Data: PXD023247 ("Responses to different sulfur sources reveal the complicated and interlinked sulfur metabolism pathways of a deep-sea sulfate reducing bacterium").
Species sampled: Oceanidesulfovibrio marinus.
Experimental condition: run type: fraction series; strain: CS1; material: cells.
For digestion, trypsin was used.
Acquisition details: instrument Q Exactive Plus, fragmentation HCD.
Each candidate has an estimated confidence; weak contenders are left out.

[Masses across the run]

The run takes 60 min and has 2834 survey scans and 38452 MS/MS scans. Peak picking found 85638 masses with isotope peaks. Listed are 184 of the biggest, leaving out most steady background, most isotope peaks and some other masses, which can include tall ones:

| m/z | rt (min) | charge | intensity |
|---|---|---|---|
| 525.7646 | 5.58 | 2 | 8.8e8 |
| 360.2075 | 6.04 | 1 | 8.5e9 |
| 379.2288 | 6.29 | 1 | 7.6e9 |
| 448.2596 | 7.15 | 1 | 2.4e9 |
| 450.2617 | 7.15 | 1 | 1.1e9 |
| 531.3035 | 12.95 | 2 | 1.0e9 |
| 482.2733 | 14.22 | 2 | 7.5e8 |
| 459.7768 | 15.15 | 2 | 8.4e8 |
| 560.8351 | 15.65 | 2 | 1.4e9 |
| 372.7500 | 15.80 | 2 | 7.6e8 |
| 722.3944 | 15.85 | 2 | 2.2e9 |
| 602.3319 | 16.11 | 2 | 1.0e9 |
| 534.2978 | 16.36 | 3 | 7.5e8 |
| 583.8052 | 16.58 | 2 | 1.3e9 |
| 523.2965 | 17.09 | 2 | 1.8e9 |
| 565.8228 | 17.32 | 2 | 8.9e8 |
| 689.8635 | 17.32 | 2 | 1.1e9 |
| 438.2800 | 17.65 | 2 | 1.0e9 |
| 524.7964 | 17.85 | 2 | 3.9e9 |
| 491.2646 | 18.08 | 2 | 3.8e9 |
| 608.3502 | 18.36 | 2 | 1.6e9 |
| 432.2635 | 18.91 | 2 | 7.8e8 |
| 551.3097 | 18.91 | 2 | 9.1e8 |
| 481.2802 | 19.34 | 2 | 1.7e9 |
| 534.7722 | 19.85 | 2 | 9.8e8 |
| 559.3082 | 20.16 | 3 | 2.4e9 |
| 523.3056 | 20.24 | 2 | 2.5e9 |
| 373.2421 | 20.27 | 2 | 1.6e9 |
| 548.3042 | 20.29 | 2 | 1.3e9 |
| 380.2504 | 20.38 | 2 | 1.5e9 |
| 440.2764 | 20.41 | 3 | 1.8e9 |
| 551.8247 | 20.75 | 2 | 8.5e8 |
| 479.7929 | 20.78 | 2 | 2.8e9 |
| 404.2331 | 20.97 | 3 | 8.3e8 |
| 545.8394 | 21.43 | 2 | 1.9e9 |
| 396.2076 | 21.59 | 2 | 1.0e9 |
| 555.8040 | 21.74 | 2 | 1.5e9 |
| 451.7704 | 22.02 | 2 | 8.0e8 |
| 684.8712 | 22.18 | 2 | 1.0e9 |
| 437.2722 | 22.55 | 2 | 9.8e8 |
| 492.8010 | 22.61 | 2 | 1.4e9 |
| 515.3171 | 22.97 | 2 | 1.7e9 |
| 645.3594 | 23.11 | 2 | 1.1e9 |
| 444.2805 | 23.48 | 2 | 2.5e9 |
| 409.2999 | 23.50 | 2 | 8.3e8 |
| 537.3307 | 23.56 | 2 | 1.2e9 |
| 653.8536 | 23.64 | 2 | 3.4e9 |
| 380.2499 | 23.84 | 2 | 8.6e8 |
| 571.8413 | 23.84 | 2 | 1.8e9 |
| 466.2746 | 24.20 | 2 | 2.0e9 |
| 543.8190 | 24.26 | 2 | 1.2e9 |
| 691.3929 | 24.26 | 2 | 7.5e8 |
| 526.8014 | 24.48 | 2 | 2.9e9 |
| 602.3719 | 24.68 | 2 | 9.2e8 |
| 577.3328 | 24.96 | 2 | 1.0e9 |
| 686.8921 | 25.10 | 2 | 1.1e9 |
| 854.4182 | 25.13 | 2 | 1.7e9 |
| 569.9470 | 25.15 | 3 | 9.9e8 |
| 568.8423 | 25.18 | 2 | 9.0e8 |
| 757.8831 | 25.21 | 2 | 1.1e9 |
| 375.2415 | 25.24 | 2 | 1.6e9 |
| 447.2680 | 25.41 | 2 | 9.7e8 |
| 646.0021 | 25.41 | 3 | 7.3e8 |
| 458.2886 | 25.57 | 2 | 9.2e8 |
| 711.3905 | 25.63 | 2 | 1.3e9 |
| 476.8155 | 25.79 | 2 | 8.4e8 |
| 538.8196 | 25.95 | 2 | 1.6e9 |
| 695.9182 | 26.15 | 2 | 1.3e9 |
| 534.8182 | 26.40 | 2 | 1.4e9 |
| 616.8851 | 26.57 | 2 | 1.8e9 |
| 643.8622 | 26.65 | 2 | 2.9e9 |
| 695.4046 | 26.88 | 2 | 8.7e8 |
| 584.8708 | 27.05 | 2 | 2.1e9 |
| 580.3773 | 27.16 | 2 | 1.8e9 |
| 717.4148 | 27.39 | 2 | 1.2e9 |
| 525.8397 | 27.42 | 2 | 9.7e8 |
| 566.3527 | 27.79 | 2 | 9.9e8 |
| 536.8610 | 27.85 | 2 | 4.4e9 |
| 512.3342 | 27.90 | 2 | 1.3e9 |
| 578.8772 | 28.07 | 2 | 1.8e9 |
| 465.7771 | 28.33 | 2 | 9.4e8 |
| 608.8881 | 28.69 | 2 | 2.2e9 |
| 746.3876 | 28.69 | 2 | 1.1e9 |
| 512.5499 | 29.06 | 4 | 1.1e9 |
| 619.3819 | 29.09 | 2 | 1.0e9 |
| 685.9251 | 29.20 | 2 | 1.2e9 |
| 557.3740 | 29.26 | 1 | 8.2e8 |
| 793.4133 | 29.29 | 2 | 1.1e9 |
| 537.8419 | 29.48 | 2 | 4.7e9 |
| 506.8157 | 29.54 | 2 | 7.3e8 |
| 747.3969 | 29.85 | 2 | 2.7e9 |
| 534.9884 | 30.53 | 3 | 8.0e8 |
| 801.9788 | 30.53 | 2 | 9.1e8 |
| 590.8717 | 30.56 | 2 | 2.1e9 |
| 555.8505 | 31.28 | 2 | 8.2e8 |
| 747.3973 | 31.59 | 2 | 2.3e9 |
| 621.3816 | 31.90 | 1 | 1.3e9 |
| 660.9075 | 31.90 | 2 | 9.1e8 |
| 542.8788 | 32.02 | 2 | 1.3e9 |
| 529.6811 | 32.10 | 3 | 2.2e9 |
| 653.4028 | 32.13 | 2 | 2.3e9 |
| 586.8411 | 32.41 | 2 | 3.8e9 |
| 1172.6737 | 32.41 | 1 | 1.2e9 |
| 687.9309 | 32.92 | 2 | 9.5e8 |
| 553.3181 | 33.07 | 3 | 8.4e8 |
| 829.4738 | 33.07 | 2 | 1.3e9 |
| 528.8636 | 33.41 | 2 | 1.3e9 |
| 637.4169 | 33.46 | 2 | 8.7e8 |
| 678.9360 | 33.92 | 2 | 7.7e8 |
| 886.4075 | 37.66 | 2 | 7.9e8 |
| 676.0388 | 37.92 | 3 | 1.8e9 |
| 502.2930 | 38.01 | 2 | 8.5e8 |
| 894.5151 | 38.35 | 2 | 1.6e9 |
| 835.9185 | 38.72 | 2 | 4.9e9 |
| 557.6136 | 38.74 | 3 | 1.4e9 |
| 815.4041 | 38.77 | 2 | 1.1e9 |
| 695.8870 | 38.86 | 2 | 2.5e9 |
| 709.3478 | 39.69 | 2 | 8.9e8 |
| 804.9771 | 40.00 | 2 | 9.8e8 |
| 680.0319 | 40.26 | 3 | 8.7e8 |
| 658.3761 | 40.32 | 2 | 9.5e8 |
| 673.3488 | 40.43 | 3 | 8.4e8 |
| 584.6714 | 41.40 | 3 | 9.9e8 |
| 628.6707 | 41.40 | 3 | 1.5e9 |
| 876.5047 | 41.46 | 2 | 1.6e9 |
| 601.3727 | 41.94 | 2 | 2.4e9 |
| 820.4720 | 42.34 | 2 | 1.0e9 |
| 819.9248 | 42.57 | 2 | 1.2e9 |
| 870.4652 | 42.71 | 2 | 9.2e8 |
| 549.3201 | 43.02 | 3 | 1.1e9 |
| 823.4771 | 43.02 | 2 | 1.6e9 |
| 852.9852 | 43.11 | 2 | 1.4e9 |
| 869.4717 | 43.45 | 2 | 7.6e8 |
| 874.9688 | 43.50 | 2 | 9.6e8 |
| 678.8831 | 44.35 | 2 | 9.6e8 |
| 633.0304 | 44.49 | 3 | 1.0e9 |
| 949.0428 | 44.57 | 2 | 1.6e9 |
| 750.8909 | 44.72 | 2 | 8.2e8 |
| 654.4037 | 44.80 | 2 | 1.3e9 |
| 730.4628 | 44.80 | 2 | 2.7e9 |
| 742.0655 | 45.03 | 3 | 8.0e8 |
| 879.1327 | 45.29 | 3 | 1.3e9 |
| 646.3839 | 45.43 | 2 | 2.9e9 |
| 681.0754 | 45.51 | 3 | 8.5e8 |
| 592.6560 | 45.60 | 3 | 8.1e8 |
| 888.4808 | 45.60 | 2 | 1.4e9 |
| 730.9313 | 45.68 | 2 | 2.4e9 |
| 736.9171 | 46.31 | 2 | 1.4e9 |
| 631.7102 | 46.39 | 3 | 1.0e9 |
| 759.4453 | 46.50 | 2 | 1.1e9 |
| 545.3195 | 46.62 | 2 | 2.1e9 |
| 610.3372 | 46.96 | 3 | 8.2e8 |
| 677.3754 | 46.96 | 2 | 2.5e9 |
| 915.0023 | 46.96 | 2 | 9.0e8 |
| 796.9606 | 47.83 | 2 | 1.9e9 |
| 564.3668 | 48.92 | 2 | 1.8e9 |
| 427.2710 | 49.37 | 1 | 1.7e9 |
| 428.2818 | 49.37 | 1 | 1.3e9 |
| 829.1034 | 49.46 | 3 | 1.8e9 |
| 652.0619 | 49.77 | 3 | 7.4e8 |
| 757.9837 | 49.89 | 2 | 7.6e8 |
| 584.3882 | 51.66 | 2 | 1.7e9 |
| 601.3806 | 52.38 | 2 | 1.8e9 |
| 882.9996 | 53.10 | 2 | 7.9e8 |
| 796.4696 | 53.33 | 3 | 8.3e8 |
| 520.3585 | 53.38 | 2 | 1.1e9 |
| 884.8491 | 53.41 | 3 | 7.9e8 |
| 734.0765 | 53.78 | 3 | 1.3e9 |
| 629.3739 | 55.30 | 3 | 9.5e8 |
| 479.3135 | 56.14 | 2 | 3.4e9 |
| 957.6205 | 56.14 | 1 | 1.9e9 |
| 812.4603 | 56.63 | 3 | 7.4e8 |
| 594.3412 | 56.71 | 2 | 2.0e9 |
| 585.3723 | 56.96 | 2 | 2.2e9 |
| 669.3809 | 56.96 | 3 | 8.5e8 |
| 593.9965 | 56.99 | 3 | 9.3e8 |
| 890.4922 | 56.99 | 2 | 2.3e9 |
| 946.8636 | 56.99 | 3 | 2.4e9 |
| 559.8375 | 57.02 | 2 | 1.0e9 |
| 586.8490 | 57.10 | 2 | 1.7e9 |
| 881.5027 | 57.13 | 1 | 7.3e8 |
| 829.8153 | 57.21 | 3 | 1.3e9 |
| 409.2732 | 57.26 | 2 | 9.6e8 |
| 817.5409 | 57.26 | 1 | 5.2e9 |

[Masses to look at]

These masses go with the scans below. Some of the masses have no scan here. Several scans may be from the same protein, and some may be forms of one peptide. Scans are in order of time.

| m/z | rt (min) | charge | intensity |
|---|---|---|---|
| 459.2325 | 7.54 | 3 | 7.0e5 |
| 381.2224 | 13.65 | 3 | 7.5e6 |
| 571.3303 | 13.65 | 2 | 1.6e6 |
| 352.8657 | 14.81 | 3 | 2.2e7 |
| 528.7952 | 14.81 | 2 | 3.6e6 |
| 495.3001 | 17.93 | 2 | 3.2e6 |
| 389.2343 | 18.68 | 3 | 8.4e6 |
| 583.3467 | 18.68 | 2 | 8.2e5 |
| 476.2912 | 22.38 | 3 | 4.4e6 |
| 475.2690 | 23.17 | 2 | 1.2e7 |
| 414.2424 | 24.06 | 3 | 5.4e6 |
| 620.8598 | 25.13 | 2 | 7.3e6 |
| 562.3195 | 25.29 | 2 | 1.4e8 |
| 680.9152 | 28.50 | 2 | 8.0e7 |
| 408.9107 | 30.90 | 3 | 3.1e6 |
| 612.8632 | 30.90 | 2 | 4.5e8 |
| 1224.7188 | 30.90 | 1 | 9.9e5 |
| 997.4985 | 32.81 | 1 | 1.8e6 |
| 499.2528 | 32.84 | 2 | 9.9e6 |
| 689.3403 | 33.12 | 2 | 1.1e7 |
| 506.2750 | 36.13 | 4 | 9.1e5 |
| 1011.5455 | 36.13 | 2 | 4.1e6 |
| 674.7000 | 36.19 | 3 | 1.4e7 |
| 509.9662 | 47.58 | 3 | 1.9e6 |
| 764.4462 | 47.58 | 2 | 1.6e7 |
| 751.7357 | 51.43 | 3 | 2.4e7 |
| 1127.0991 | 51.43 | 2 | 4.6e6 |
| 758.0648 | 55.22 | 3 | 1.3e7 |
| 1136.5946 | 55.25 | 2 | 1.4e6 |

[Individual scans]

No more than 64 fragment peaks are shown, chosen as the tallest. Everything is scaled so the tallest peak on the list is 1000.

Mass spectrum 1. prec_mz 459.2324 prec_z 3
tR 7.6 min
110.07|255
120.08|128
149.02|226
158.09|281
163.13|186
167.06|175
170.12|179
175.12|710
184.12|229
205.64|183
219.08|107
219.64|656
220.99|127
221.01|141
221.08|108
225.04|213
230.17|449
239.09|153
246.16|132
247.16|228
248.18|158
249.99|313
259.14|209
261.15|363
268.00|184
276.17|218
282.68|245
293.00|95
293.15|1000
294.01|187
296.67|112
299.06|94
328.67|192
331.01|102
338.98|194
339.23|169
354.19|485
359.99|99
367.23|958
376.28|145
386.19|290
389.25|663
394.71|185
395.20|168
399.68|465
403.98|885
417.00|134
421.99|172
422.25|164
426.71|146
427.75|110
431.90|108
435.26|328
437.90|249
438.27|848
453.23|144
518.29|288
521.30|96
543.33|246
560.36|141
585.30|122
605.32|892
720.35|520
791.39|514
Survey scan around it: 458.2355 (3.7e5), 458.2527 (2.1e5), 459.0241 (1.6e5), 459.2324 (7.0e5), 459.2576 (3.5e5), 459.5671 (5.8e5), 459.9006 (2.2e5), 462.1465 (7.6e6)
Marked peaks: 175.12 (y1); 276.17 (y2); 389.25 (y3); 518.29 (y4); 605.32 (y5); 720.35 (y6); 791.39 (y7); 367.23 (b1); 184.12 (b1^2); 438.27 (b2); 219.64 (b2^2); 585.30 (b3); 293.15 (b3^2); 328.67 (b4^2); 386.19 (b5^2); 158.09 (y1-NH3); 259.14 (y2-NH3); 521.30 (b3-CH4SO); 339.23 (a1); 437.90 (prec-CH4SO^3); 453.23 (prec-H2O^3); 219.08 (int. AM[+15.9949]); 110.07 (imm. H); 230.17 (whole tag)
Proposed sequence: [+229.1629]-HAM[+15.9949]ADSEITR [99%]
Source protein: TetR/AcrR family transcriptional regulator (E8L03_03130, A0ABX6NBL0)

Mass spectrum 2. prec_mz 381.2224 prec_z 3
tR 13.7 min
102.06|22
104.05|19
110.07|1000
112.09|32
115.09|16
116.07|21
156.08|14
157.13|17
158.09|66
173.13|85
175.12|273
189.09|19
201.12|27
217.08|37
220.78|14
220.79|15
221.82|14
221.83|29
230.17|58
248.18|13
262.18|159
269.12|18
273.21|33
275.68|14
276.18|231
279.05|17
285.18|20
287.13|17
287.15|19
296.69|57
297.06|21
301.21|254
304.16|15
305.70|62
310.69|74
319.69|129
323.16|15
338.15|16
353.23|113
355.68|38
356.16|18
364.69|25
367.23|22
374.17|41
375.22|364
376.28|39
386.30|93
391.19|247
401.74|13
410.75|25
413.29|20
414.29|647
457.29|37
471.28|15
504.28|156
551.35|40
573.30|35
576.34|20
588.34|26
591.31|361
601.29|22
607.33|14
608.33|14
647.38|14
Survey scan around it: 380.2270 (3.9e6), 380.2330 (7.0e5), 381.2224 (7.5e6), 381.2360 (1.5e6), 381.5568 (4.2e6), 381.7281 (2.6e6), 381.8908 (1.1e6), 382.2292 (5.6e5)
Marked peaks: 175.12 (y1); 304.16 (y2); 391.19 (y3); 504.28 (y4); 591.31 (y5); 364.69 (y6^2); 301.21 (b1); 414.29 (b2); 551.35 (b3); 276.18 (b3^2); 319.69 (b4^2); 158.09 (y1-NH3); 287.13 (y2-NH3); 374.17 (y3-NH3); 573.30 (y5-H2O); 287.15 (y5-H2O^2); 355.68 (y6-H2O^2); 310.69 (b4-H2O^2); 367.23 (b5-H2O^2); 410.75 (b6-H2O^2); 273.21 (a1); 386.30 (a2); 375.22 (prec-H2O^3); 173.13 (int. SL-CO); 189.09 (int. SE-CO); 201.12 (int. SL); 217.08 (int. SE); 102.06 (imm. E); 110.07 (imm. H); 112.09 (imm. R-NH3); 230.17 (whole tag)
Proposed sequence: [+229.1629]-ALHSLSER [99%]
Source protein: Fis family transcriptional regulator (DQK91_17260, A0A6P1ZC21)

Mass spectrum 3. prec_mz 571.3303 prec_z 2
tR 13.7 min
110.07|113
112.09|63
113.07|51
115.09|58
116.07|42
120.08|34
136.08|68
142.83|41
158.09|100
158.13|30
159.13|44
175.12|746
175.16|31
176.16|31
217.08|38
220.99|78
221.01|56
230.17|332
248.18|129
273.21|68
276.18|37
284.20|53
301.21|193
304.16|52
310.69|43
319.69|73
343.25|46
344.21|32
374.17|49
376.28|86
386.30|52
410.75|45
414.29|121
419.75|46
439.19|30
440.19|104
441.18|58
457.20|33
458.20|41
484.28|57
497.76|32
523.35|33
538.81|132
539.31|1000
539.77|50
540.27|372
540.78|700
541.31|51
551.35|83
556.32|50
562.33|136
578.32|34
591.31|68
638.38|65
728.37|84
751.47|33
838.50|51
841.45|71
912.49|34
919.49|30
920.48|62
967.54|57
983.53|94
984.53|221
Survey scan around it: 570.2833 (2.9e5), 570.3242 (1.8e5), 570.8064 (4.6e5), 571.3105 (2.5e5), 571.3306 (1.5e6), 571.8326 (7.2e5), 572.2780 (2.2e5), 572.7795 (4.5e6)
The same neutral mass as scan 2, in a different charge state and at about the same time. The peaks in common include scan 2's b1, b2, b3, b4^2, y1, y2 and y5.
Marked peaks: 175.12 (y1); 304.16 (y2); 591.31 (y5); 728.37 (y6); 841.45 (y7); 301.21 (b1); 414.29 (b2); 551.35 (b3); 638.38 (b4); 319.69 (b4^2); 751.47 (b5); 838.50 (b6); 419.75 (b6^2); 967.54 (b7); 484.28 (b7^2); 158.09 (y1-NH3); 374.17 (y3-NH3); 310.69 (b4-H2O^2); 410.75 (b6-H2O^2); 273.21 (a1); 386.30 (a2); 523.35 (a3); 562.33 (prec-H2O^2); 110.07 (imm. H); 112.09 (imm. R-NH3); 230.17 (whole tag)
Proposed sequence: [+229.1629]-ALHSLSER [99%]
Source protein: Fis family transcriptional regulator (DQK91_17260, A0A6P1ZC21)

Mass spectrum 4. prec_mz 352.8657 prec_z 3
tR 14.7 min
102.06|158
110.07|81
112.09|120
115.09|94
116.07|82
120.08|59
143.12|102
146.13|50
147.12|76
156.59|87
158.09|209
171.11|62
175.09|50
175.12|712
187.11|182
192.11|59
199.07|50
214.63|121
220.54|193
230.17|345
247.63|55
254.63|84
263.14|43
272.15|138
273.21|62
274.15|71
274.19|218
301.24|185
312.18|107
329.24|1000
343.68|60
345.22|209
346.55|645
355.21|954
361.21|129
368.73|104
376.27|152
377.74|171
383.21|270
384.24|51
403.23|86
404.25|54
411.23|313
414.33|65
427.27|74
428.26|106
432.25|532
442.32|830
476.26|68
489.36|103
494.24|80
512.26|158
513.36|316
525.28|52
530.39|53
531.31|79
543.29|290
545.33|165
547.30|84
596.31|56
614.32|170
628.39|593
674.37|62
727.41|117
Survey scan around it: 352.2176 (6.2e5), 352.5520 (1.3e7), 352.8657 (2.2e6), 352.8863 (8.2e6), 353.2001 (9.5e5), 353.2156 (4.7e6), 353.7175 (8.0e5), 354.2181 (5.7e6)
Marked peaks: 175.12 (y1); 312.18 (y2); 156.59 (y2^2); 383.21 (y3); 192.11 (y3^2); 512.26 (y4); 361.21 (b1); 432.25 (b2); 545.33 (b3); 674.37 (b4); 158.09 (y1-NH3); 494.24 (y4-H2O); 247.63 (y4-H2O^2); 404.25 (a2); 102.06 (imm. E); 110.07 (imm. H); 112.09 (imm. R-NH3); 230.17 (whole tag)
Proposed sequence: [+229.1629]-MALEAHR [99%]
Source protein: D-alanine--D-alanine ligase (ddl, A0A6P1ZBZ4)

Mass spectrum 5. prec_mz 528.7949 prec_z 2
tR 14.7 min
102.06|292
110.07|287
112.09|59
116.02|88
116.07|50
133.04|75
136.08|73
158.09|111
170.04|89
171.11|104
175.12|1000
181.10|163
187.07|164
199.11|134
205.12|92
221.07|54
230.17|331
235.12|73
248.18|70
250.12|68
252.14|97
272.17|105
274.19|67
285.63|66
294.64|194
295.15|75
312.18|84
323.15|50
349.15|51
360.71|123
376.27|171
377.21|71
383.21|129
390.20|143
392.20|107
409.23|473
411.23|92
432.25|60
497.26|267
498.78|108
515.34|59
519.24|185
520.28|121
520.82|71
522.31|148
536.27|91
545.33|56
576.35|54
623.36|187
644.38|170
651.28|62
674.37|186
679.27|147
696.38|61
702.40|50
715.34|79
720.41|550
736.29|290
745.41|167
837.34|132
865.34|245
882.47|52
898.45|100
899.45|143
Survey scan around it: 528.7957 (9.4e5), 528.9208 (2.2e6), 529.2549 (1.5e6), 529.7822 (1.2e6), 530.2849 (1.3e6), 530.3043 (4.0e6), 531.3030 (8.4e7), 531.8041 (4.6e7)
The same neutral mass as scan 4, at another charge and at about the same time. Recurring here: scan 4's b2, b3, b4, y1, y2 and y3.
Marked peaks: 175.12 (y1); 312.18 (y2); 383.21 (y3); 696.38 (y6); 432.25 (b2); 545.33 (b3); 674.37 (b4); 745.41 (b5); 882.47 (b6); 158.09 (y1-NH3); 295.15 (y2-NH3); 520.28 (prec-NH3^2); 102.06 (imm. E); 110.07 (imm. H); 112.09 (imm. R-NH3); 230.17 (whole tag)
Proposed sequence: [+229.1629]-MALEAHR [99%]
Source protein: D-alanine--D-alanine ligase (ddl, A0A6P1ZBZ4)

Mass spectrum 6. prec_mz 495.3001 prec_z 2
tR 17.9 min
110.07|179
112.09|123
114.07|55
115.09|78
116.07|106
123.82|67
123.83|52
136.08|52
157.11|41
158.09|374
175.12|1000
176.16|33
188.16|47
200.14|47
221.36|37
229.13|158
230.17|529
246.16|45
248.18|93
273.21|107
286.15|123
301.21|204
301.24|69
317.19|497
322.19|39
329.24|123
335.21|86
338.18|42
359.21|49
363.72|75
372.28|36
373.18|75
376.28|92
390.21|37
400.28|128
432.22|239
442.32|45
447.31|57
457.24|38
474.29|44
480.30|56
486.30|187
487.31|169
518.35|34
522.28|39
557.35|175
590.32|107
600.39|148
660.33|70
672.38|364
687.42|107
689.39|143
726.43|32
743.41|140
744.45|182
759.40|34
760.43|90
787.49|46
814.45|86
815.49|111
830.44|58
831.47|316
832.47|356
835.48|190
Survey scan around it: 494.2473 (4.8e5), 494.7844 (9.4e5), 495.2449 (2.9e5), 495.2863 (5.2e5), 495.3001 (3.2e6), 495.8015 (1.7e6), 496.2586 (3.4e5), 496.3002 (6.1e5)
Marked peaks: 175.12 (y1); 246.16 (y2); 390.21 (y4); 590.32 (y6); 689.39 (y7); 301.21 (b1); 400.28 (b2); 487.31 (b3); 600.39 (b4); 687.42 (b5); 744.45 (b6); 815.49 (b7); 157.11 (y1-H2O); 158.09 (y1-NH3); 229.13 (y2-NH3); 286.15 (y3-NH3); 373.18 (y4-NH3); 726.43 (b6-H2O); 273.21 (a1); 372.28 (a2); 787.49 (a7); 486.30 (prec-H2O^2); 112.09 (imm. R-NH3); 230.17 (whole tag)
Proposed sequence: [+229.1629]-AVSLSGAR [99%]
Source protein: D-alanine--D-alanine ligase (ddl, A0A6P1ZBZ4)
Further peaks fit a co-eluting peptide: [+229.1629]-VLDDAAR, charge 2, m/z 494.78; its peaks: 317.19 (y3); 432.22 (y4); 442.32 (b2); 557.35 (b3); 660.33 (y6); 672.38 (b4); 743.41 (b5); 814.45 (b6)

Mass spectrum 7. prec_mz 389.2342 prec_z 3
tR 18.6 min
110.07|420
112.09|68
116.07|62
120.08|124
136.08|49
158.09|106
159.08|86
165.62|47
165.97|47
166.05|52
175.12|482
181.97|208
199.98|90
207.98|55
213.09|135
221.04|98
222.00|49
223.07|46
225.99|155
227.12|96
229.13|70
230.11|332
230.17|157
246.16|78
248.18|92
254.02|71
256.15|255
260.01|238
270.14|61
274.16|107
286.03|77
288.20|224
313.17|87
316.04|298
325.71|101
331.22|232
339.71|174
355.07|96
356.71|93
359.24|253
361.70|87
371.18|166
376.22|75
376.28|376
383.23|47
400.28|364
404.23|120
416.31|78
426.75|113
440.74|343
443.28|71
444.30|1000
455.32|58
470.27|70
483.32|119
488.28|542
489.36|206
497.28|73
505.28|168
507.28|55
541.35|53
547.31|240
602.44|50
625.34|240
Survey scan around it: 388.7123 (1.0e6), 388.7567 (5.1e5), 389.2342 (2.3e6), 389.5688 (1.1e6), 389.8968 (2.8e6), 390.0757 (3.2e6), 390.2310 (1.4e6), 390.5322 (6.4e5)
Marked peaks: 175.12 (y1); 246.16 (y2); 359.24 (y3); 488.28 (y4); 625.34 (y5); 313.17 (y5^2); 361.70 (y6^2); 331.22 (b1); 444.30 (b2); 541.35 (b3); 339.71 (b4^2); 404.23 (b5^2); 158.09 (y1-NH3); 229.13 (y2-NH3); 470.27 (y4-H2O); 416.31 (a2); 383.23 (prec-H2O^3); 110.07 (imm. H); 112.09 (imm. R-NH3); 230.17 (whole tag)
Proposed sequence: [+229.1629]-TLPHELAR [99%]
Source protein: Ribosomal RNA large subunit methyltransferase H (rlmH, A0ABX6NCR4)

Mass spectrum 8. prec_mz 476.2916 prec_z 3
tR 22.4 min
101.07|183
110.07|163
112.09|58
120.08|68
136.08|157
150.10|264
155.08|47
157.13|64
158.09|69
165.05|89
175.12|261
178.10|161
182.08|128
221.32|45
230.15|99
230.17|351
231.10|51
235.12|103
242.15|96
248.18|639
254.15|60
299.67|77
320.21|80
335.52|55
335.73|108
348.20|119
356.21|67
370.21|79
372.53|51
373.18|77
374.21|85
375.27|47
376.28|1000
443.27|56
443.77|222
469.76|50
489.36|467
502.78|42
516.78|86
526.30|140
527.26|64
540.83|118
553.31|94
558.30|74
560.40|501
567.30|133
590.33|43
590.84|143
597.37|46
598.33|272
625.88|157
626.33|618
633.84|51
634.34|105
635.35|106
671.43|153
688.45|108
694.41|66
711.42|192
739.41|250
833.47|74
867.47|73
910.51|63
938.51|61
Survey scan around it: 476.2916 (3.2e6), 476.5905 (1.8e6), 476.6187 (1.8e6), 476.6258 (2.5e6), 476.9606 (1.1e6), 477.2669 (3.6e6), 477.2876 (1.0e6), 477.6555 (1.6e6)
Marked peaks: 376.28 (y1); 489.36 (y2); 560.40 (y3); 688.45 (y4); 373.18 (b3); 527.26 (b5); 626.33 (b6); 739.41 (b7); 370.21 (b7^2); 867.47 (b8); 938.51 (b9); 469.76 (b9^2); 526.30 (b10^2); 671.43 (y4-NH3); 598.33 (a6); 711.42 (a7); 910.51 (a9); 254.15 (int. PGV); 101.07 (imm. Q); 112.09 (imm. R-NH3); 230.17 (whole tag)
Proposed sequence: SERPGVIQAIK[+229.1629] [99%]
Source protein: Transcription elongation factor GreA (greA, A0A6P1ZF52)

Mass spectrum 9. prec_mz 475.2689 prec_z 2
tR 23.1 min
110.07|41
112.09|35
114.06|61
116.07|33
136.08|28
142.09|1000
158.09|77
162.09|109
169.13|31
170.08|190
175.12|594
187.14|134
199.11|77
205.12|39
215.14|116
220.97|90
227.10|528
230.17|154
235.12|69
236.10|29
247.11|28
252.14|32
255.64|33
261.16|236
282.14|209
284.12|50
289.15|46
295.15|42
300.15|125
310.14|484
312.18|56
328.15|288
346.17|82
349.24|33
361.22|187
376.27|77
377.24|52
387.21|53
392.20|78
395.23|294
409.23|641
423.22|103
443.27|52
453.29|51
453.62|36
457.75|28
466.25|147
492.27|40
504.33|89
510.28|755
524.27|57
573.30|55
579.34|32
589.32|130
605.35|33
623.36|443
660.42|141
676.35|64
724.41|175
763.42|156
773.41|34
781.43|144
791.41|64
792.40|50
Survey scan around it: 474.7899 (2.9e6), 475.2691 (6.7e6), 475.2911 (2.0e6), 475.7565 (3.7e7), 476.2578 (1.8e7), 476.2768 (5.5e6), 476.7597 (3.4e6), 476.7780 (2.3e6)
Marked peaks: no assignments
Proposed sequence: unknown

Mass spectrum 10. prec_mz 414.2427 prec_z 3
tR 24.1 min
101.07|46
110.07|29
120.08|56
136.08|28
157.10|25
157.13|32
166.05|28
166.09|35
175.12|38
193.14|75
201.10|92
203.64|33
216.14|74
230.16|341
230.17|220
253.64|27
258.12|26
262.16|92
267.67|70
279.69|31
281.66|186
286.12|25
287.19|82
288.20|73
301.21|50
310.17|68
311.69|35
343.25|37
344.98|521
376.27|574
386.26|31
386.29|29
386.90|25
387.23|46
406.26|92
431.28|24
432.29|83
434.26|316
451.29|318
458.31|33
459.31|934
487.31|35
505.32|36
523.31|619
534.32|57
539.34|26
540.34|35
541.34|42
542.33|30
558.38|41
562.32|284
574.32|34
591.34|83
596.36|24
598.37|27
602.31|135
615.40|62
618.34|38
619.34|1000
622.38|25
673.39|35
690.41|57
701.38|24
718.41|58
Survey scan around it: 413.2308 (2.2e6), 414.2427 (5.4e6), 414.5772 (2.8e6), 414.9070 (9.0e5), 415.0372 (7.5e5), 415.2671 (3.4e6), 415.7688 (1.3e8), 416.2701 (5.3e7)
Marked peaks: 376.27 (y1); 523.31 (y2); 262.16 (y2^2); 622.38 (y3); 311.69 (y3^2); 287.19 (b1); 434.26 (b2); 562.32 (b3); 619.34 (b4); 718.41 (b5); 459.31 (y2-CH4SO); 230.16 (y2-CH4SO^2); 253.64 (y2-NH3^2); 558.38 (y3-CH4SO); 279.69 (y3-CH4SO^2); 615.40 (y4-CH4SO); 602.31 (b4-NH3); 701.38 (b5-NH3); 406.26 (a2); 534.32 (a3); 591.34 (a4); 690.41 (a5); 157.10 (int. GV); 101.07 (imm. Q); 120.08 (imm. F); 230.17 (whole tag)
Proposed sequence: [+229.1629]-GFQGVM[+15.9949]K[+229.1629] [99%]
Source protein: Large ribosomal subunit protein uL3 (rplC, A0A6P1ZDV1)

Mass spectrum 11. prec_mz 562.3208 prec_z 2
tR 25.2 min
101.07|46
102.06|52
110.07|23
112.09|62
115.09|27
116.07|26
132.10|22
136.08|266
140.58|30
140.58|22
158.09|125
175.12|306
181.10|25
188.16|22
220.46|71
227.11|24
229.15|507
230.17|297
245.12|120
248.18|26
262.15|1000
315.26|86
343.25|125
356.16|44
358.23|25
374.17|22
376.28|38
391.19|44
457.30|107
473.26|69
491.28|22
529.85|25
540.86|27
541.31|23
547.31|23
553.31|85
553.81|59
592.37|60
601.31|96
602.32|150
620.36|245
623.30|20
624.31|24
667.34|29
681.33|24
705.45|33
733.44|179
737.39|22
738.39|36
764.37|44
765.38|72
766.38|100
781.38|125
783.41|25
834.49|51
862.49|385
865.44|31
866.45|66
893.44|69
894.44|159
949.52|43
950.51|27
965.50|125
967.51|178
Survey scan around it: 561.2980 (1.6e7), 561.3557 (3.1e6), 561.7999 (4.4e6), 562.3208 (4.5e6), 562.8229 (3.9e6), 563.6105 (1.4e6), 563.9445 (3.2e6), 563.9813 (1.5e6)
Marked peaks: 175.12 (y1); 262.15 (y2); 391.19 (y3); 667.34 (y5); 781.38 (y6); 343.25 (b1); 457.30 (b2); 620.36 (b3); 733.44 (b4); 862.49 (b5); 949.52 (b6); 158.09 (y1-NH3); 245.12 (y2-NH3); 374.17 (y3-NH3); 315.26 (a1); 592.37 (a3); 705.45 (a4); 834.49 (a5); 553.31 (prec-H2O^2); 553.81 (prec-NH3^2); 102.06 (imm. E); 112.09 (imm. R-NH3); 136.08 (imm. Y); 230.17 (whole tag)
Proposed sequence: [+229.1629]-INYIESR [99%]
Source protein: Transcription elongation factor GreA (greA, A0A6P1ZF52)

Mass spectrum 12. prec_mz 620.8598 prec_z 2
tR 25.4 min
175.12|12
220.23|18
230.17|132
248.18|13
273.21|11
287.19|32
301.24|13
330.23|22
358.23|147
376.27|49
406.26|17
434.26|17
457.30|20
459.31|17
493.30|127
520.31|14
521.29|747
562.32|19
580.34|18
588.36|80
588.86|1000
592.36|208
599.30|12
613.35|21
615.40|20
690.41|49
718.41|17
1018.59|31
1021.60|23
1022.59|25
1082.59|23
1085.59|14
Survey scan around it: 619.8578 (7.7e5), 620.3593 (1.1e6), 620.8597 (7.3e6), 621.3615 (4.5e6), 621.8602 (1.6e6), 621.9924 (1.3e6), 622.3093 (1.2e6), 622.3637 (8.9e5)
Same neutral mass as scan 10, at another charge. The peaks in common include scan 10's b1, b2, b3, b5 and y1.
Marked peaks: 376.27 (y1); 287.19 (b1); 434.26 (b2); 562.32 (b3); 718.41 (b5); 459.31 (y2-CH4SO); 615.40 (y4-CH4SO); 406.26 (a2); 690.41 (a5); 588.86 (prec-CH4SO^2); 230.17 (whole tag)
Proposed sequence: [+229.1629]-GFQGVM[+15.9949]K[+229.1629] [90%]
Source protein: Large ribosomal subunit protein uL3 (rplC, A0A6P1ZDV1)

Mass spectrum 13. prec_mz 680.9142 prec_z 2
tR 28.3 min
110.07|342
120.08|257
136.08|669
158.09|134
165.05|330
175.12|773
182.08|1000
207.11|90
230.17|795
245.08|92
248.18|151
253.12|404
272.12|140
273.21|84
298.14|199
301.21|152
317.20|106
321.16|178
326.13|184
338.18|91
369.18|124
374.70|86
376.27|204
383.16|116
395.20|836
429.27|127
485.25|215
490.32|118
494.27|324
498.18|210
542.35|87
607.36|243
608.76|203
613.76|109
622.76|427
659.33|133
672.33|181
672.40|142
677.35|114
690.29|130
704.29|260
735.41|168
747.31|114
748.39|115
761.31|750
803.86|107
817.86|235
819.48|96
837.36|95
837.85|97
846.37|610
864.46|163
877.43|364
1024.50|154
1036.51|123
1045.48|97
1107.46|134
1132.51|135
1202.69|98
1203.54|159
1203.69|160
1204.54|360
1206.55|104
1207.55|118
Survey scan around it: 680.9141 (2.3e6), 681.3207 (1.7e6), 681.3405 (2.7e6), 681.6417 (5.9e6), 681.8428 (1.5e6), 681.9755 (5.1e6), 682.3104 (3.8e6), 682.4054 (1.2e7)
Marked peaks: 376.27 (y1); 490.32 (y2); 819.48 (y5); 301.21 (b1); 429.27 (b2); 542.35 (b3); 273.21 (a1); 672.40 (prec-NH3^2); 230.17 (whole tag)
Proposed sequence: [+229.1629]-AQLSLENK[+229.1629] [55%]; or another sequence or form [45%]
Source protein: Dihydroorotate dehydrogenase electron transfer subunit (DQK91_20005, A0A6P1ZAX2), if the peptide is right

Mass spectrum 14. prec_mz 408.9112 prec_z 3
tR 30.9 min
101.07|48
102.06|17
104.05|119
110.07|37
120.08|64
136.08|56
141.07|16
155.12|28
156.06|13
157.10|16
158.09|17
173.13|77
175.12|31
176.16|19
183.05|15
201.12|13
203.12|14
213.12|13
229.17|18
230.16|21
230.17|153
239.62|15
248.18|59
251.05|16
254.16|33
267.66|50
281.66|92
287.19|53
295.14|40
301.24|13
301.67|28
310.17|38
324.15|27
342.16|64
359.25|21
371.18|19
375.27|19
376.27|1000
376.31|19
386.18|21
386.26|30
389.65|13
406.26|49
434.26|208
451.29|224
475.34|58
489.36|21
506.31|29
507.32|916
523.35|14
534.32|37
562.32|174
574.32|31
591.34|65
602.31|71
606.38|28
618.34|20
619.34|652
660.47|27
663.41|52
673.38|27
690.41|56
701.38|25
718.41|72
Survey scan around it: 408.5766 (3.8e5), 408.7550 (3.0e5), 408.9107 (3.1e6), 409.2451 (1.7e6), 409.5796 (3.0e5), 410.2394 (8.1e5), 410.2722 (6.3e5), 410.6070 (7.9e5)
Relative to scan 12, the neutral mass is about 15.99 Da lighter. Recurring here: that scan's b1, b2, b3, b5 and y1.
Marked peaks: 376.27 (y1); 507.32 (y2); 254.16 (y2^2); 606.38 (y3); 663.41 (y4); 287.19 (b1); 434.26 (b2); 562.32 (b3); 619.34 (b4); 718.41 (b5); 359.25 (y1-NH3); 602.31 (b4-NH3); 701.38 (b5-NH3); 406.26 (a2); 534.32 (a3); 591.34 (a4); 690.41 (a5); 157.10 (int. GV); 101.07 (imm. Q); 104.05 (imm. M); 120.08 (imm. F); 230.17 (whole tag)
Proposed sequence: [+229.1629]-GFQGVMK[+229.1629] [99%]
Source protein: Large ribosomal subunit protein uL3 (rplC, A0A6P1ZDV1)

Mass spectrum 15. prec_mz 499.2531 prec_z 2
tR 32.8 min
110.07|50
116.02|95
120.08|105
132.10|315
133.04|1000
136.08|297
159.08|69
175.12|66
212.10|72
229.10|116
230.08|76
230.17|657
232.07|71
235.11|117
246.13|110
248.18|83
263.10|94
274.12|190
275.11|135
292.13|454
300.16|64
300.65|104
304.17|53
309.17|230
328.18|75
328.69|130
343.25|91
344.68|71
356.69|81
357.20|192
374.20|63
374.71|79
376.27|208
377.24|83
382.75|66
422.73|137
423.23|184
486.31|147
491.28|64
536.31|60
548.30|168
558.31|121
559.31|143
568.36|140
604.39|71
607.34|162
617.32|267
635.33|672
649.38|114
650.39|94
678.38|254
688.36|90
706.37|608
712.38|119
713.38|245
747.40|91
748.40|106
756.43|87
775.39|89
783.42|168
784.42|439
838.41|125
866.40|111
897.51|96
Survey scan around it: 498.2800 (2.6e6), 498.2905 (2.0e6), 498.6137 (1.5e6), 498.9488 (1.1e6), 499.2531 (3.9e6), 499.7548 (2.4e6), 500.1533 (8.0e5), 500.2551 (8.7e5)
Marked peaks: 132.10 (y1); 292.13 (y2); 377.24 (b1); 491.28 (b2); 548.30 (b3); 635.33 (b4); 706.37 (b5); 866.40 (b6); 274.12 (y2-H2O); 617.32 (b4-H2O); 688.36 (b5-H2O); 607.34 (a4); 678.38 (a5); 838.41 (a6); 120.08 (imm. F); 133.04 (imm. C(cam)); 230.17 (whole tag)
Proposed sequence: [+229.1629]-FNGSAC[+57.0215]L [99%]
Source protein: Transcription elongation factor GreA (greA, A0A6P1ZF52)

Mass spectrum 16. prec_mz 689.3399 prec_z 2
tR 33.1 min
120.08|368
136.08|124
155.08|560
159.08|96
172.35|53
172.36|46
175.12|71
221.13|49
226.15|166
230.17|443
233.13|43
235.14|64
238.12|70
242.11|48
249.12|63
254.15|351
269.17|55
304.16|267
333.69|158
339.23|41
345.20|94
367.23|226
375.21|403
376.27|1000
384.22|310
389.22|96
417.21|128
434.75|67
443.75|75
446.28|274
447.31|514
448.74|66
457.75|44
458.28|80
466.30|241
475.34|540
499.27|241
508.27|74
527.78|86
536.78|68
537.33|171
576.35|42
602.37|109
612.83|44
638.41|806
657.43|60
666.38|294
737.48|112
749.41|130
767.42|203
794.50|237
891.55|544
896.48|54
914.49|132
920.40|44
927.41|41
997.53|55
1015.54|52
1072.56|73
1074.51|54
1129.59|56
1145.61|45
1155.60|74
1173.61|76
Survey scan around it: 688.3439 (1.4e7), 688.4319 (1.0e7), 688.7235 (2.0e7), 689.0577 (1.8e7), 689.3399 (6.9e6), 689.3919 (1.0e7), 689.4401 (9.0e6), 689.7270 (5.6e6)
Marked peaks: 175.12 (y1); 304.16 (y2); 920.40 (y7); 345.20 (b1); 458.28 (b2); 1074.51 (b7); 230.17 (whole tag)
Proposed sequence: [+229.1629]-DIPIC[+57.0215]MDER [90%]
Source protein: Ribosomal RNA large subunit methyltransferase H (rlmH, A0ABX6NCR4)

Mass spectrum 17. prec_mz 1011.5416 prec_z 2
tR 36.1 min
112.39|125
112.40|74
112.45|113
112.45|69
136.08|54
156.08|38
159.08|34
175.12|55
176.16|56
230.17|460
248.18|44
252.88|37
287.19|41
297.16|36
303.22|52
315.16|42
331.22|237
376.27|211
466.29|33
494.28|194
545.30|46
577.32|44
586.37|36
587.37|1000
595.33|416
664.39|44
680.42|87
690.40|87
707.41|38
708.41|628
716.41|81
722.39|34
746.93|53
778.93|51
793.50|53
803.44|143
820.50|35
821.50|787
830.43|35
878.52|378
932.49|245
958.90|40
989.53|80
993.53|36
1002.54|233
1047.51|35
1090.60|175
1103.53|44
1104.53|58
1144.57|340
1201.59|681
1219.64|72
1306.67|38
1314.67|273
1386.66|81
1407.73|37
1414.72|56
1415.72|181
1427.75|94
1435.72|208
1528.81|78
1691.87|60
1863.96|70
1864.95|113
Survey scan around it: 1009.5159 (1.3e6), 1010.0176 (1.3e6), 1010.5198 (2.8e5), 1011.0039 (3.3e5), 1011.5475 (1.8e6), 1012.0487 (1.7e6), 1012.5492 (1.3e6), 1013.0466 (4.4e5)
Marked peaks: 376.27 (y1); 587.37 (y3); 716.41 (y4); 803.44 (y5); 932.49 (y6); 1047.51 (y7); 1144.57 (y8); 1201.59 (y9); 1314.67 (y10); 1427.75 (y11); 1528.81 (y12); 1691.87 (y13); 331.22 (b1); 494.28 (b2); 595.33 (b3); 708.41 (b4); 821.50 (b5); 878.52 (b6); 1090.60 (b8); 1219.64 (b9); 1306.67 (b10); 1435.72 (b11); 577.32 (b3-H2O); 690.40 (b4-H2O); 303.22 (a1); 466.29 (a2); 680.42 (a4); 793.50 (a5); 1407.73 (a11); 1002.54 (prec-H2O^2); 136.08 (imm. Y); 230.17 (whole tag)
Proposed sequence: [+229.1629]-TYTLLGPDESEPNK[+229.1629] [99%]
Source protein: Transcription elongation factor GreA (greA, A0A6P1ZF52)

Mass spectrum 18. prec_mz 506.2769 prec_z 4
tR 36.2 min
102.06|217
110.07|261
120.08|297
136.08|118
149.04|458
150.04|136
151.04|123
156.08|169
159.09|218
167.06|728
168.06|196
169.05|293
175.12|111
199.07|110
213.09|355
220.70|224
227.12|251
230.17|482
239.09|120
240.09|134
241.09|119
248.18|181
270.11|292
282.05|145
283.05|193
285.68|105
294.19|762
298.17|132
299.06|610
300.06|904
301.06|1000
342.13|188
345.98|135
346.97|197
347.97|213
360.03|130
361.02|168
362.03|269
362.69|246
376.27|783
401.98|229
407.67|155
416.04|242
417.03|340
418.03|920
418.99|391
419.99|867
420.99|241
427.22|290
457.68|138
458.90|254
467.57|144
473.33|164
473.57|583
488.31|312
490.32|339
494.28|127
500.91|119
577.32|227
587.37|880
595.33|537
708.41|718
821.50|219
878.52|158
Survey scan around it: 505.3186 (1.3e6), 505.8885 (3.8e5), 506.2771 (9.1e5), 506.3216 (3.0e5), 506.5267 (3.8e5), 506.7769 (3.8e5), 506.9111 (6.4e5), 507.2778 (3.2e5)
The same neutral mass as scan 17, at another charge and at about the same time. The peaks in common include scan 17's b2, b3, b4, b5, b6, y1 and y3.
Marked peaks: 376.27 (y1); 490.32 (y2); 587.37 (y3); 294.19 (y3^2); 494.28 (b2); 595.33 (b3); 708.41 (b4); 821.50 (b5); 878.52 (b6); 285.68 (y3-NH3^2); 577.32 (b3-H2O); 270.11 (int. GPD); 342.13 (int. PDE); 102.06 (imm. E); 136.08 (imm. Y); 230.17 (whole tag)
Proposed sequence: [+229.1629]-TYTLLGPDESEPNK[+229.1629] [99%]
Source protein: Transcription elongation factor GreA (greA, A0A6P1ZF52)

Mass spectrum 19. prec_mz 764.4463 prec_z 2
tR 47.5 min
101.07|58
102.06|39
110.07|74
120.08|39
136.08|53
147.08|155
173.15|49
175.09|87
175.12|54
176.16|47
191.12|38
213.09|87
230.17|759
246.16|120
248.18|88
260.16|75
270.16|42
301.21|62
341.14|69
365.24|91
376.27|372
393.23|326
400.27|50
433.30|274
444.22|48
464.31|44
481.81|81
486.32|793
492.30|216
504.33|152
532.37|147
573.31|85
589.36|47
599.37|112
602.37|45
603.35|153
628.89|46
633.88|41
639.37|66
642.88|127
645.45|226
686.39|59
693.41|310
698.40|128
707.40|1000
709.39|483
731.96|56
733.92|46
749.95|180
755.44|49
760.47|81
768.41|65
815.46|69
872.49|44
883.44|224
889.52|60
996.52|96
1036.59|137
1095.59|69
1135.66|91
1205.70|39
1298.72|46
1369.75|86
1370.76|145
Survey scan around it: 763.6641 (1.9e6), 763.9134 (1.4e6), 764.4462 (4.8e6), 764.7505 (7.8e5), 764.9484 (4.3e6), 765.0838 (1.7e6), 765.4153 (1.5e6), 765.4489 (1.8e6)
Marked peaks: 376.27 (y1); 433.30 (y2); 532.37 (y3); 645.45 (y4); 760.47 (y5); 889.52 (y6); 1036.59 (y7); 1135.66 (y8); 393.23 (b1); 492.30 (b2); 639.37 (b3); 768.41 (b4); 883.44 (b5); 996.52 (b6); 1095.59 (b7); 872.49 (y6-NH3); 365.24 (a1); 464.31 (a2); 755.44 (prec-H2O^2); 102.06 (imm. E); 120.08 (imm. F); 136.08 (imm. Y); 230.17 (whole tag)
Proposed sequence: [+229.1629]-YVFEDIVGK[+229.1629] [99%]
Source protein: Fis family transcriptional regulator (DQK91_17260, A0A6P1ZC21)

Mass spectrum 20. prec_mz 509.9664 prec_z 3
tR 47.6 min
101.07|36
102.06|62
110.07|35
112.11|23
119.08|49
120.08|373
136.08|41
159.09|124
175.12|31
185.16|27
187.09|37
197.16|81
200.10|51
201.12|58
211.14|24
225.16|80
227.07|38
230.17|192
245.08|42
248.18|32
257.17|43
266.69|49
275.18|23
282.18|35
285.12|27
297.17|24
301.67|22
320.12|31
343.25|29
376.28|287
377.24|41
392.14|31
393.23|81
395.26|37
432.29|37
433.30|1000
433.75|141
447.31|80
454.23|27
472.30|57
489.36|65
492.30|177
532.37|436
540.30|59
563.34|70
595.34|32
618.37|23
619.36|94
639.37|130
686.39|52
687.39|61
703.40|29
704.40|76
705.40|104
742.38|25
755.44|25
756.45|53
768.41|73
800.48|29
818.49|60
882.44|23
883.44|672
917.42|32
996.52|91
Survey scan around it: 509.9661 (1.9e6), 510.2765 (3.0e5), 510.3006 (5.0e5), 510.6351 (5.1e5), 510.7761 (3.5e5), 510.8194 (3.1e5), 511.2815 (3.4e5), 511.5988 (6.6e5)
The same neutral mass as scan 19, in a different charge state and at about the same time. Recurring here: that scan's b2, b3, b4, b5, b6, y1, y2 and y3.
Marked peaks: 376.28 (y1); 433.30 (y2); 532.37 (y3); 266.69 (y3^2); 393.23 (b1); 492.30 (b2); 639.37 (b3); 768.41 (b4); 883.44 (b5); 996.52 (b6); 227.07 (int. ED-H2O); 245.08 (int. ED); 392.14 (int. FED); 102.06 (imm. E); 120.08 (imm. F); 136.08 (imm. Y); 230.17 (whole tag)
Proposed sequence: [+229.1629]-YVFEDIVGK[+229.1629] [99%]
Source protein: Fis family transcriptional regulator (DQK91_17260, A0A6P1ZC21)

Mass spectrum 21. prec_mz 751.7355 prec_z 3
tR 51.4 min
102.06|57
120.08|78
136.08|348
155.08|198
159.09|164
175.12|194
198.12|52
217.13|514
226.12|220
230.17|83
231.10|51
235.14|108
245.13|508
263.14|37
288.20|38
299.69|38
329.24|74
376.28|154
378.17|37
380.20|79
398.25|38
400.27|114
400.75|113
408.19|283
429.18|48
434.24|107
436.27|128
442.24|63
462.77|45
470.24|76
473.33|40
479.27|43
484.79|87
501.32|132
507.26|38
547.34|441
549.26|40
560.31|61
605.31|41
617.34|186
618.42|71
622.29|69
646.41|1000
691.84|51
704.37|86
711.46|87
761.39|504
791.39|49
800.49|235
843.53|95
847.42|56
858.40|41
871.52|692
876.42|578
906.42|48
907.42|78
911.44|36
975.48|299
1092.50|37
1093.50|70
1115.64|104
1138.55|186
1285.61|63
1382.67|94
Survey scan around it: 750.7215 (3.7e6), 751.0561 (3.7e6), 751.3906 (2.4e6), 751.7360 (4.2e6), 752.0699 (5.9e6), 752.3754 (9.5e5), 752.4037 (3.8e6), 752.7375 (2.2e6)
Marked peaks: 175.12 (y1); 288.20 (y2); 560.31 (y5); 617.34 (y6); 704.37 (y7); 761.39 (y8); 876.42 (y9); 975.48 (y10); 1138.55 (y11); 1285.61 (y12); 1382.67 (y13); 691.84 (y13^2); 329.24 (b1); 400.27 (b2); 547.34 (b3); 646.41 (b4); 800.49 (b6); 871.52 (b7); 1115.64 (b9); 858.40 (y9-H2O); 618.42 (a4); 843.53 (a7); 155.08 (int. PG); 217.13 (int. PF-CO); 226.12 (int. PGA); 235.14 (int. YV-CO); 245.13 (int. PF); 263.14 (int. YV); 378.17 (int. YVD); 408.19 (int. PFY); 470.24 (int. PGAPF); 507.26 (int. PFYV); 622.29 (int. PFYVD); 120.08 (imm. F); 136.08 (imm. Y); 230.17 (whole tag)
Proposed sequence: [+229.1629]-VAFVPGAPFYVDGSGGNTLR [99%]
Source protein: PLP-dependent aminotransferase family protein (E8L03_04630, A0ABX6NES7)

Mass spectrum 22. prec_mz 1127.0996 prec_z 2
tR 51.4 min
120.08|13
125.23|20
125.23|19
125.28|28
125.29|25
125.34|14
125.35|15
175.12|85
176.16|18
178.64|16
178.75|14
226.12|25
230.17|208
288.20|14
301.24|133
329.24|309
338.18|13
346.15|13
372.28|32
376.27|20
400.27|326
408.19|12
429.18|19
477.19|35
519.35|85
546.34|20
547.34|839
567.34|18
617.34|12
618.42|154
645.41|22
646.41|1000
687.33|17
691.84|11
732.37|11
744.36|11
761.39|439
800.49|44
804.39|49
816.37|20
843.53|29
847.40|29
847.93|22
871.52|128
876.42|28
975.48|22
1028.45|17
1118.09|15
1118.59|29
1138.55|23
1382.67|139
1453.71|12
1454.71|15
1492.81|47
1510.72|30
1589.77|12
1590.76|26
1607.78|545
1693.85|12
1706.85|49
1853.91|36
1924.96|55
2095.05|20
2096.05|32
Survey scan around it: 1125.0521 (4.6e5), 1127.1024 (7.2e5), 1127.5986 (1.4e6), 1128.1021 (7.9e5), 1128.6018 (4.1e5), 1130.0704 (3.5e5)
Same neutral mass as scan 21, at another charge and at about the same time. Shared peaks include scan 21's y2, y6, y8, y9, y10, y11, y13 and y13^2.
Marked peaks: 175.12 (y1); 288.20 (y2); 617.34 (y6); 761.39 (y8); 876.42 (y9); 975.48 (y10); 1138.55 (y11); 1382.67 (y13); 691.84 (y13^2); 1453.71 (y14); 1510.72 (y15); 1607.78 (y16); 804.39 (y16^2); 1706.85 (y17); 1853.91 (y18); 1924.96 (y19); 329.24 (b1); 400.27 (b2); 547.34 (b3); 646.41 (b4); 800.49 (b6); 871.52 (b7); 1492.81 (b12); 744.36 (y8-NH3); 1589.77 (y16-H2O); 1590.76 (y16-NH3); 301.24 (a1); 372.28 (a2); 519.35 (a3); 618.42 (a4); 843.53 (a7); 1118.09 (prec-H2O^2); 1118.59 (prec-NH3^2); 226.12 (int. PGA); 408.19 (int. PFY); 120.08 (imm. F); 230.17 (whole tag); 1454.71 (y14 M+1)
Proposed sequence: [+229.1629]-VAFVPGAPFYVDGSGGNTLR [99%]
Source protein: PLP-dependent aminotransferase family protein (E8L03_04630, A0ABX6NES7)

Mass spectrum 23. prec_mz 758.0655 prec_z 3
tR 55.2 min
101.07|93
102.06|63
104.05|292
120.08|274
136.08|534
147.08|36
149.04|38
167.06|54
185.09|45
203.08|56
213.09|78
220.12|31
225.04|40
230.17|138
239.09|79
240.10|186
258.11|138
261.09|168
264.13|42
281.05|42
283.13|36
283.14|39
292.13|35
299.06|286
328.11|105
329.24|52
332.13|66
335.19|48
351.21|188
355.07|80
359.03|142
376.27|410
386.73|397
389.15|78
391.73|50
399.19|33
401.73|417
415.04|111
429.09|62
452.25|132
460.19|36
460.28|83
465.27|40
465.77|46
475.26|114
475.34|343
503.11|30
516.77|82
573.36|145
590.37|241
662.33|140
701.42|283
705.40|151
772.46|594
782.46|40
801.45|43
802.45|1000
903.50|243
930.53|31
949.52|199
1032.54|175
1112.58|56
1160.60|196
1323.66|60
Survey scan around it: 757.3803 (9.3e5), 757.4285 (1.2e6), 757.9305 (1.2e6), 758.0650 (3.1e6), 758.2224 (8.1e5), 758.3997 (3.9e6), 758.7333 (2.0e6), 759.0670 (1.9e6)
Marked peaks: 376.27 (y1); 475.34 (y2); 590.37 (y3); 705.40 (y4); 802.45 (y5); 401.73 (y5^2); 949.52 (y6); 475.26 (y6^2); 1112.58 (y7); 329.24 (b1); 460.28 (b2); 573.36 (b3); 701.42 (b4); 772.46 (b5); 903.50 (b6); 1032.54 (b7); 1160.60 (b8); 1323.66 (b9); 185.09 (int. PD-CO); 203.08 (int. AM); 213.09 (int. PD); 240.10 (int. EQ-H2O); 258.11 (int. EQ); 261.09 (int. ME); 264.13 (int. QY-CO); 292.13 (int. QY); 328.11 (int. PDD); 332.13 (int. AME); 389.15 (int. MEQ); 460.19 (int. QAME); 101.07 (imm. Q); 102.06 (imm. E); 104.05 (imm. M); 120.08 (imm. F); 136.08 (imm. Y); 230.17 (whole tag)
Proposed sequence: [+229.1629]-VMIQAMEQYFPDDVK[+229.1629] [99%]
Source protein: PLP-dependent aminotransferase family protein (E8L03_04630, A0ABX6NES7)

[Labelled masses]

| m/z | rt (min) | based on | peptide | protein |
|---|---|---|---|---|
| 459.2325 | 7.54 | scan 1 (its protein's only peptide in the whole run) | [+229.1629]-HAM[+15.9949]ADSEITR | TetR/AcrR family transcriptional regulator (A0ABX6NBL0) (rests on one peptide) |
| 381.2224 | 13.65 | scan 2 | [+229.1629]-ALHSLSER | Fis family transcriptional regulator (A0A6P1ZC21) |
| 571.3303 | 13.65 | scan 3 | [+229.1629]-ALHSLSER | Fis family transcriptional regulator (A0A6P1ZC21) |
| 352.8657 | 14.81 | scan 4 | [+229.1629]-MALEAHR | ddl |
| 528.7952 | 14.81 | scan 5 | [+229.1629]-MALEAHR | ddl |
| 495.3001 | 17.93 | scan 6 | [+229.1629]-AVSLSGAR | ddl |
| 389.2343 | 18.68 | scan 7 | [+229.1629]-TLPHELAR | rlmH |
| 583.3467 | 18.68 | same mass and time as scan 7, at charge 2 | [+229.1629]-TLPHELAR | rlmH |
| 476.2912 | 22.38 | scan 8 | SERPGVIQAIK[+229.1629] | greA |
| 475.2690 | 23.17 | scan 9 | unassigned | - |
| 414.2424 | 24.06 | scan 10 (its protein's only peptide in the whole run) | [+229.1629]-GFQGVM[+15.9949]K[+229.1629] | rplC (rests on one peptide) |
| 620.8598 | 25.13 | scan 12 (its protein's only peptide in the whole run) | [+229.1629]-GFQGVM[+15.9949]K[+229.1629] | rplC (rests on one peptide) |
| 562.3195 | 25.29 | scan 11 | [+229.1629]-INYIESR | greA |
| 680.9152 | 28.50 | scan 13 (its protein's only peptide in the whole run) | [+229.1629]-AQLSLENK[+229.1629] (uncertain) | Dihydroorotate dehydrogenase electron transfer subunit (A0A6P1ZAX2), if the peptide is right (rests on one peptide) |
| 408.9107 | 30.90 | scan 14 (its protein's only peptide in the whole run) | [+229.1629]-GFQGVMK[+229.1629] | rplC (rests on one peptide) |
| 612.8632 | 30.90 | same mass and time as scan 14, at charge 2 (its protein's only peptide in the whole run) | [+229.1629]-GFQGVMK[+229.1629] | rplC (rests on one peptide) |
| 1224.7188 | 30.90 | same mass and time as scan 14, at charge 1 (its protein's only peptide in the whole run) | [+229.1629]-GFQGVMK[+229.1629] | rplC (rests on one peptide) |
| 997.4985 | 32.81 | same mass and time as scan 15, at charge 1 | [+229.1629]-FNGSAC[+57.0215]L | greA |
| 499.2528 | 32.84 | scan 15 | [+229.1629]-FNGSAC[+57.0215]L | greA |
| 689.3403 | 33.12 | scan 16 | [+229.1629]-DIPIC[+57.0215]MDER | rlmH |
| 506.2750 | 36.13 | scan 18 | [+229.1629]-TYTLLGPDESEPNK[+229.1629] | greA |
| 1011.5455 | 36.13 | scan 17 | [+229.1629]-TYTLLGPDESEPNK[+229.1629] | greA |
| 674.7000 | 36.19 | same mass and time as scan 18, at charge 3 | [+229.1629]-TYTLLGPDESEPNK[+229.1629] | greA |
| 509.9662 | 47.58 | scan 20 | [+229.1629]-YVFEDIVGK[+229.1629] | Fis family transcriptional regulator (A0A6P1ZC21) |
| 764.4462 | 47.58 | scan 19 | [+229.1629]-YVFEDIVGK[+229.1629] | Fis family transcriptional regulator (A0A6P1ZC21) |
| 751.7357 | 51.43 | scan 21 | [+229.1629]-VAFVPGAPFYVDGSGGNTLR | PLP-dependent aminotransferase family protein (A0ABX6NES7) |
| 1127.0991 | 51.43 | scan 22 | [+229.1629]-VAFVPGAPFYVDGSGGNTLR | PLP-dependent aminotransferase family protein (A0ABX6NES7) |
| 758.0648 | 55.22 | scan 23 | [+229.1629]-VMIQAMEQYFPDDVK[+229.1629] | PLP-dependent aminotransferase family protein (A0ABX6NES7) |
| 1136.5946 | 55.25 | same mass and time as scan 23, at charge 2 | [+229.1629]-VMIQAMEQYFPDDVK[+229.1629] | PLP-dependent aminotransferase family protein (A0ABX6NES7) |

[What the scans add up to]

- Scans 2, 3, 19 and 20: 2 peptides of Fis family transcriptional regulator (DQK91_17260, A0A6P1ZC21). These scans cover residues 132-140 and 177-184 of its 462 residues.
- Scans 4, 5 and 6: 2 peptides of D-alanine--D-alanine ligase (ddl, A0A6P1ZBZ4). These scans cover residues 15-22 and 232-238 of its 301 residues.
- Scans 7 and 16: 2 peptides of Ribosomal RNA large subunit methyltransferase H (rlmH, A0ABX6NCR4). These scans cover residues 67-75 and 127-134 of its 156 residues.
- Scans 8, 11, 15, 17 and 18: 4 peptides of Transcription elongation factor GreA (greA, A0A6P1ZF52). These scans cover residues 23-33, 61-67, 102-115 and 155-161 of its 161 residues.
- Scans 21, 22 and 23: 2 peptides of PLP-dependent aminotransferase family protein (E8L03_04630, A0ABX6NES7). These scans cover residues 306-320 and 352-371 of its 400 residues.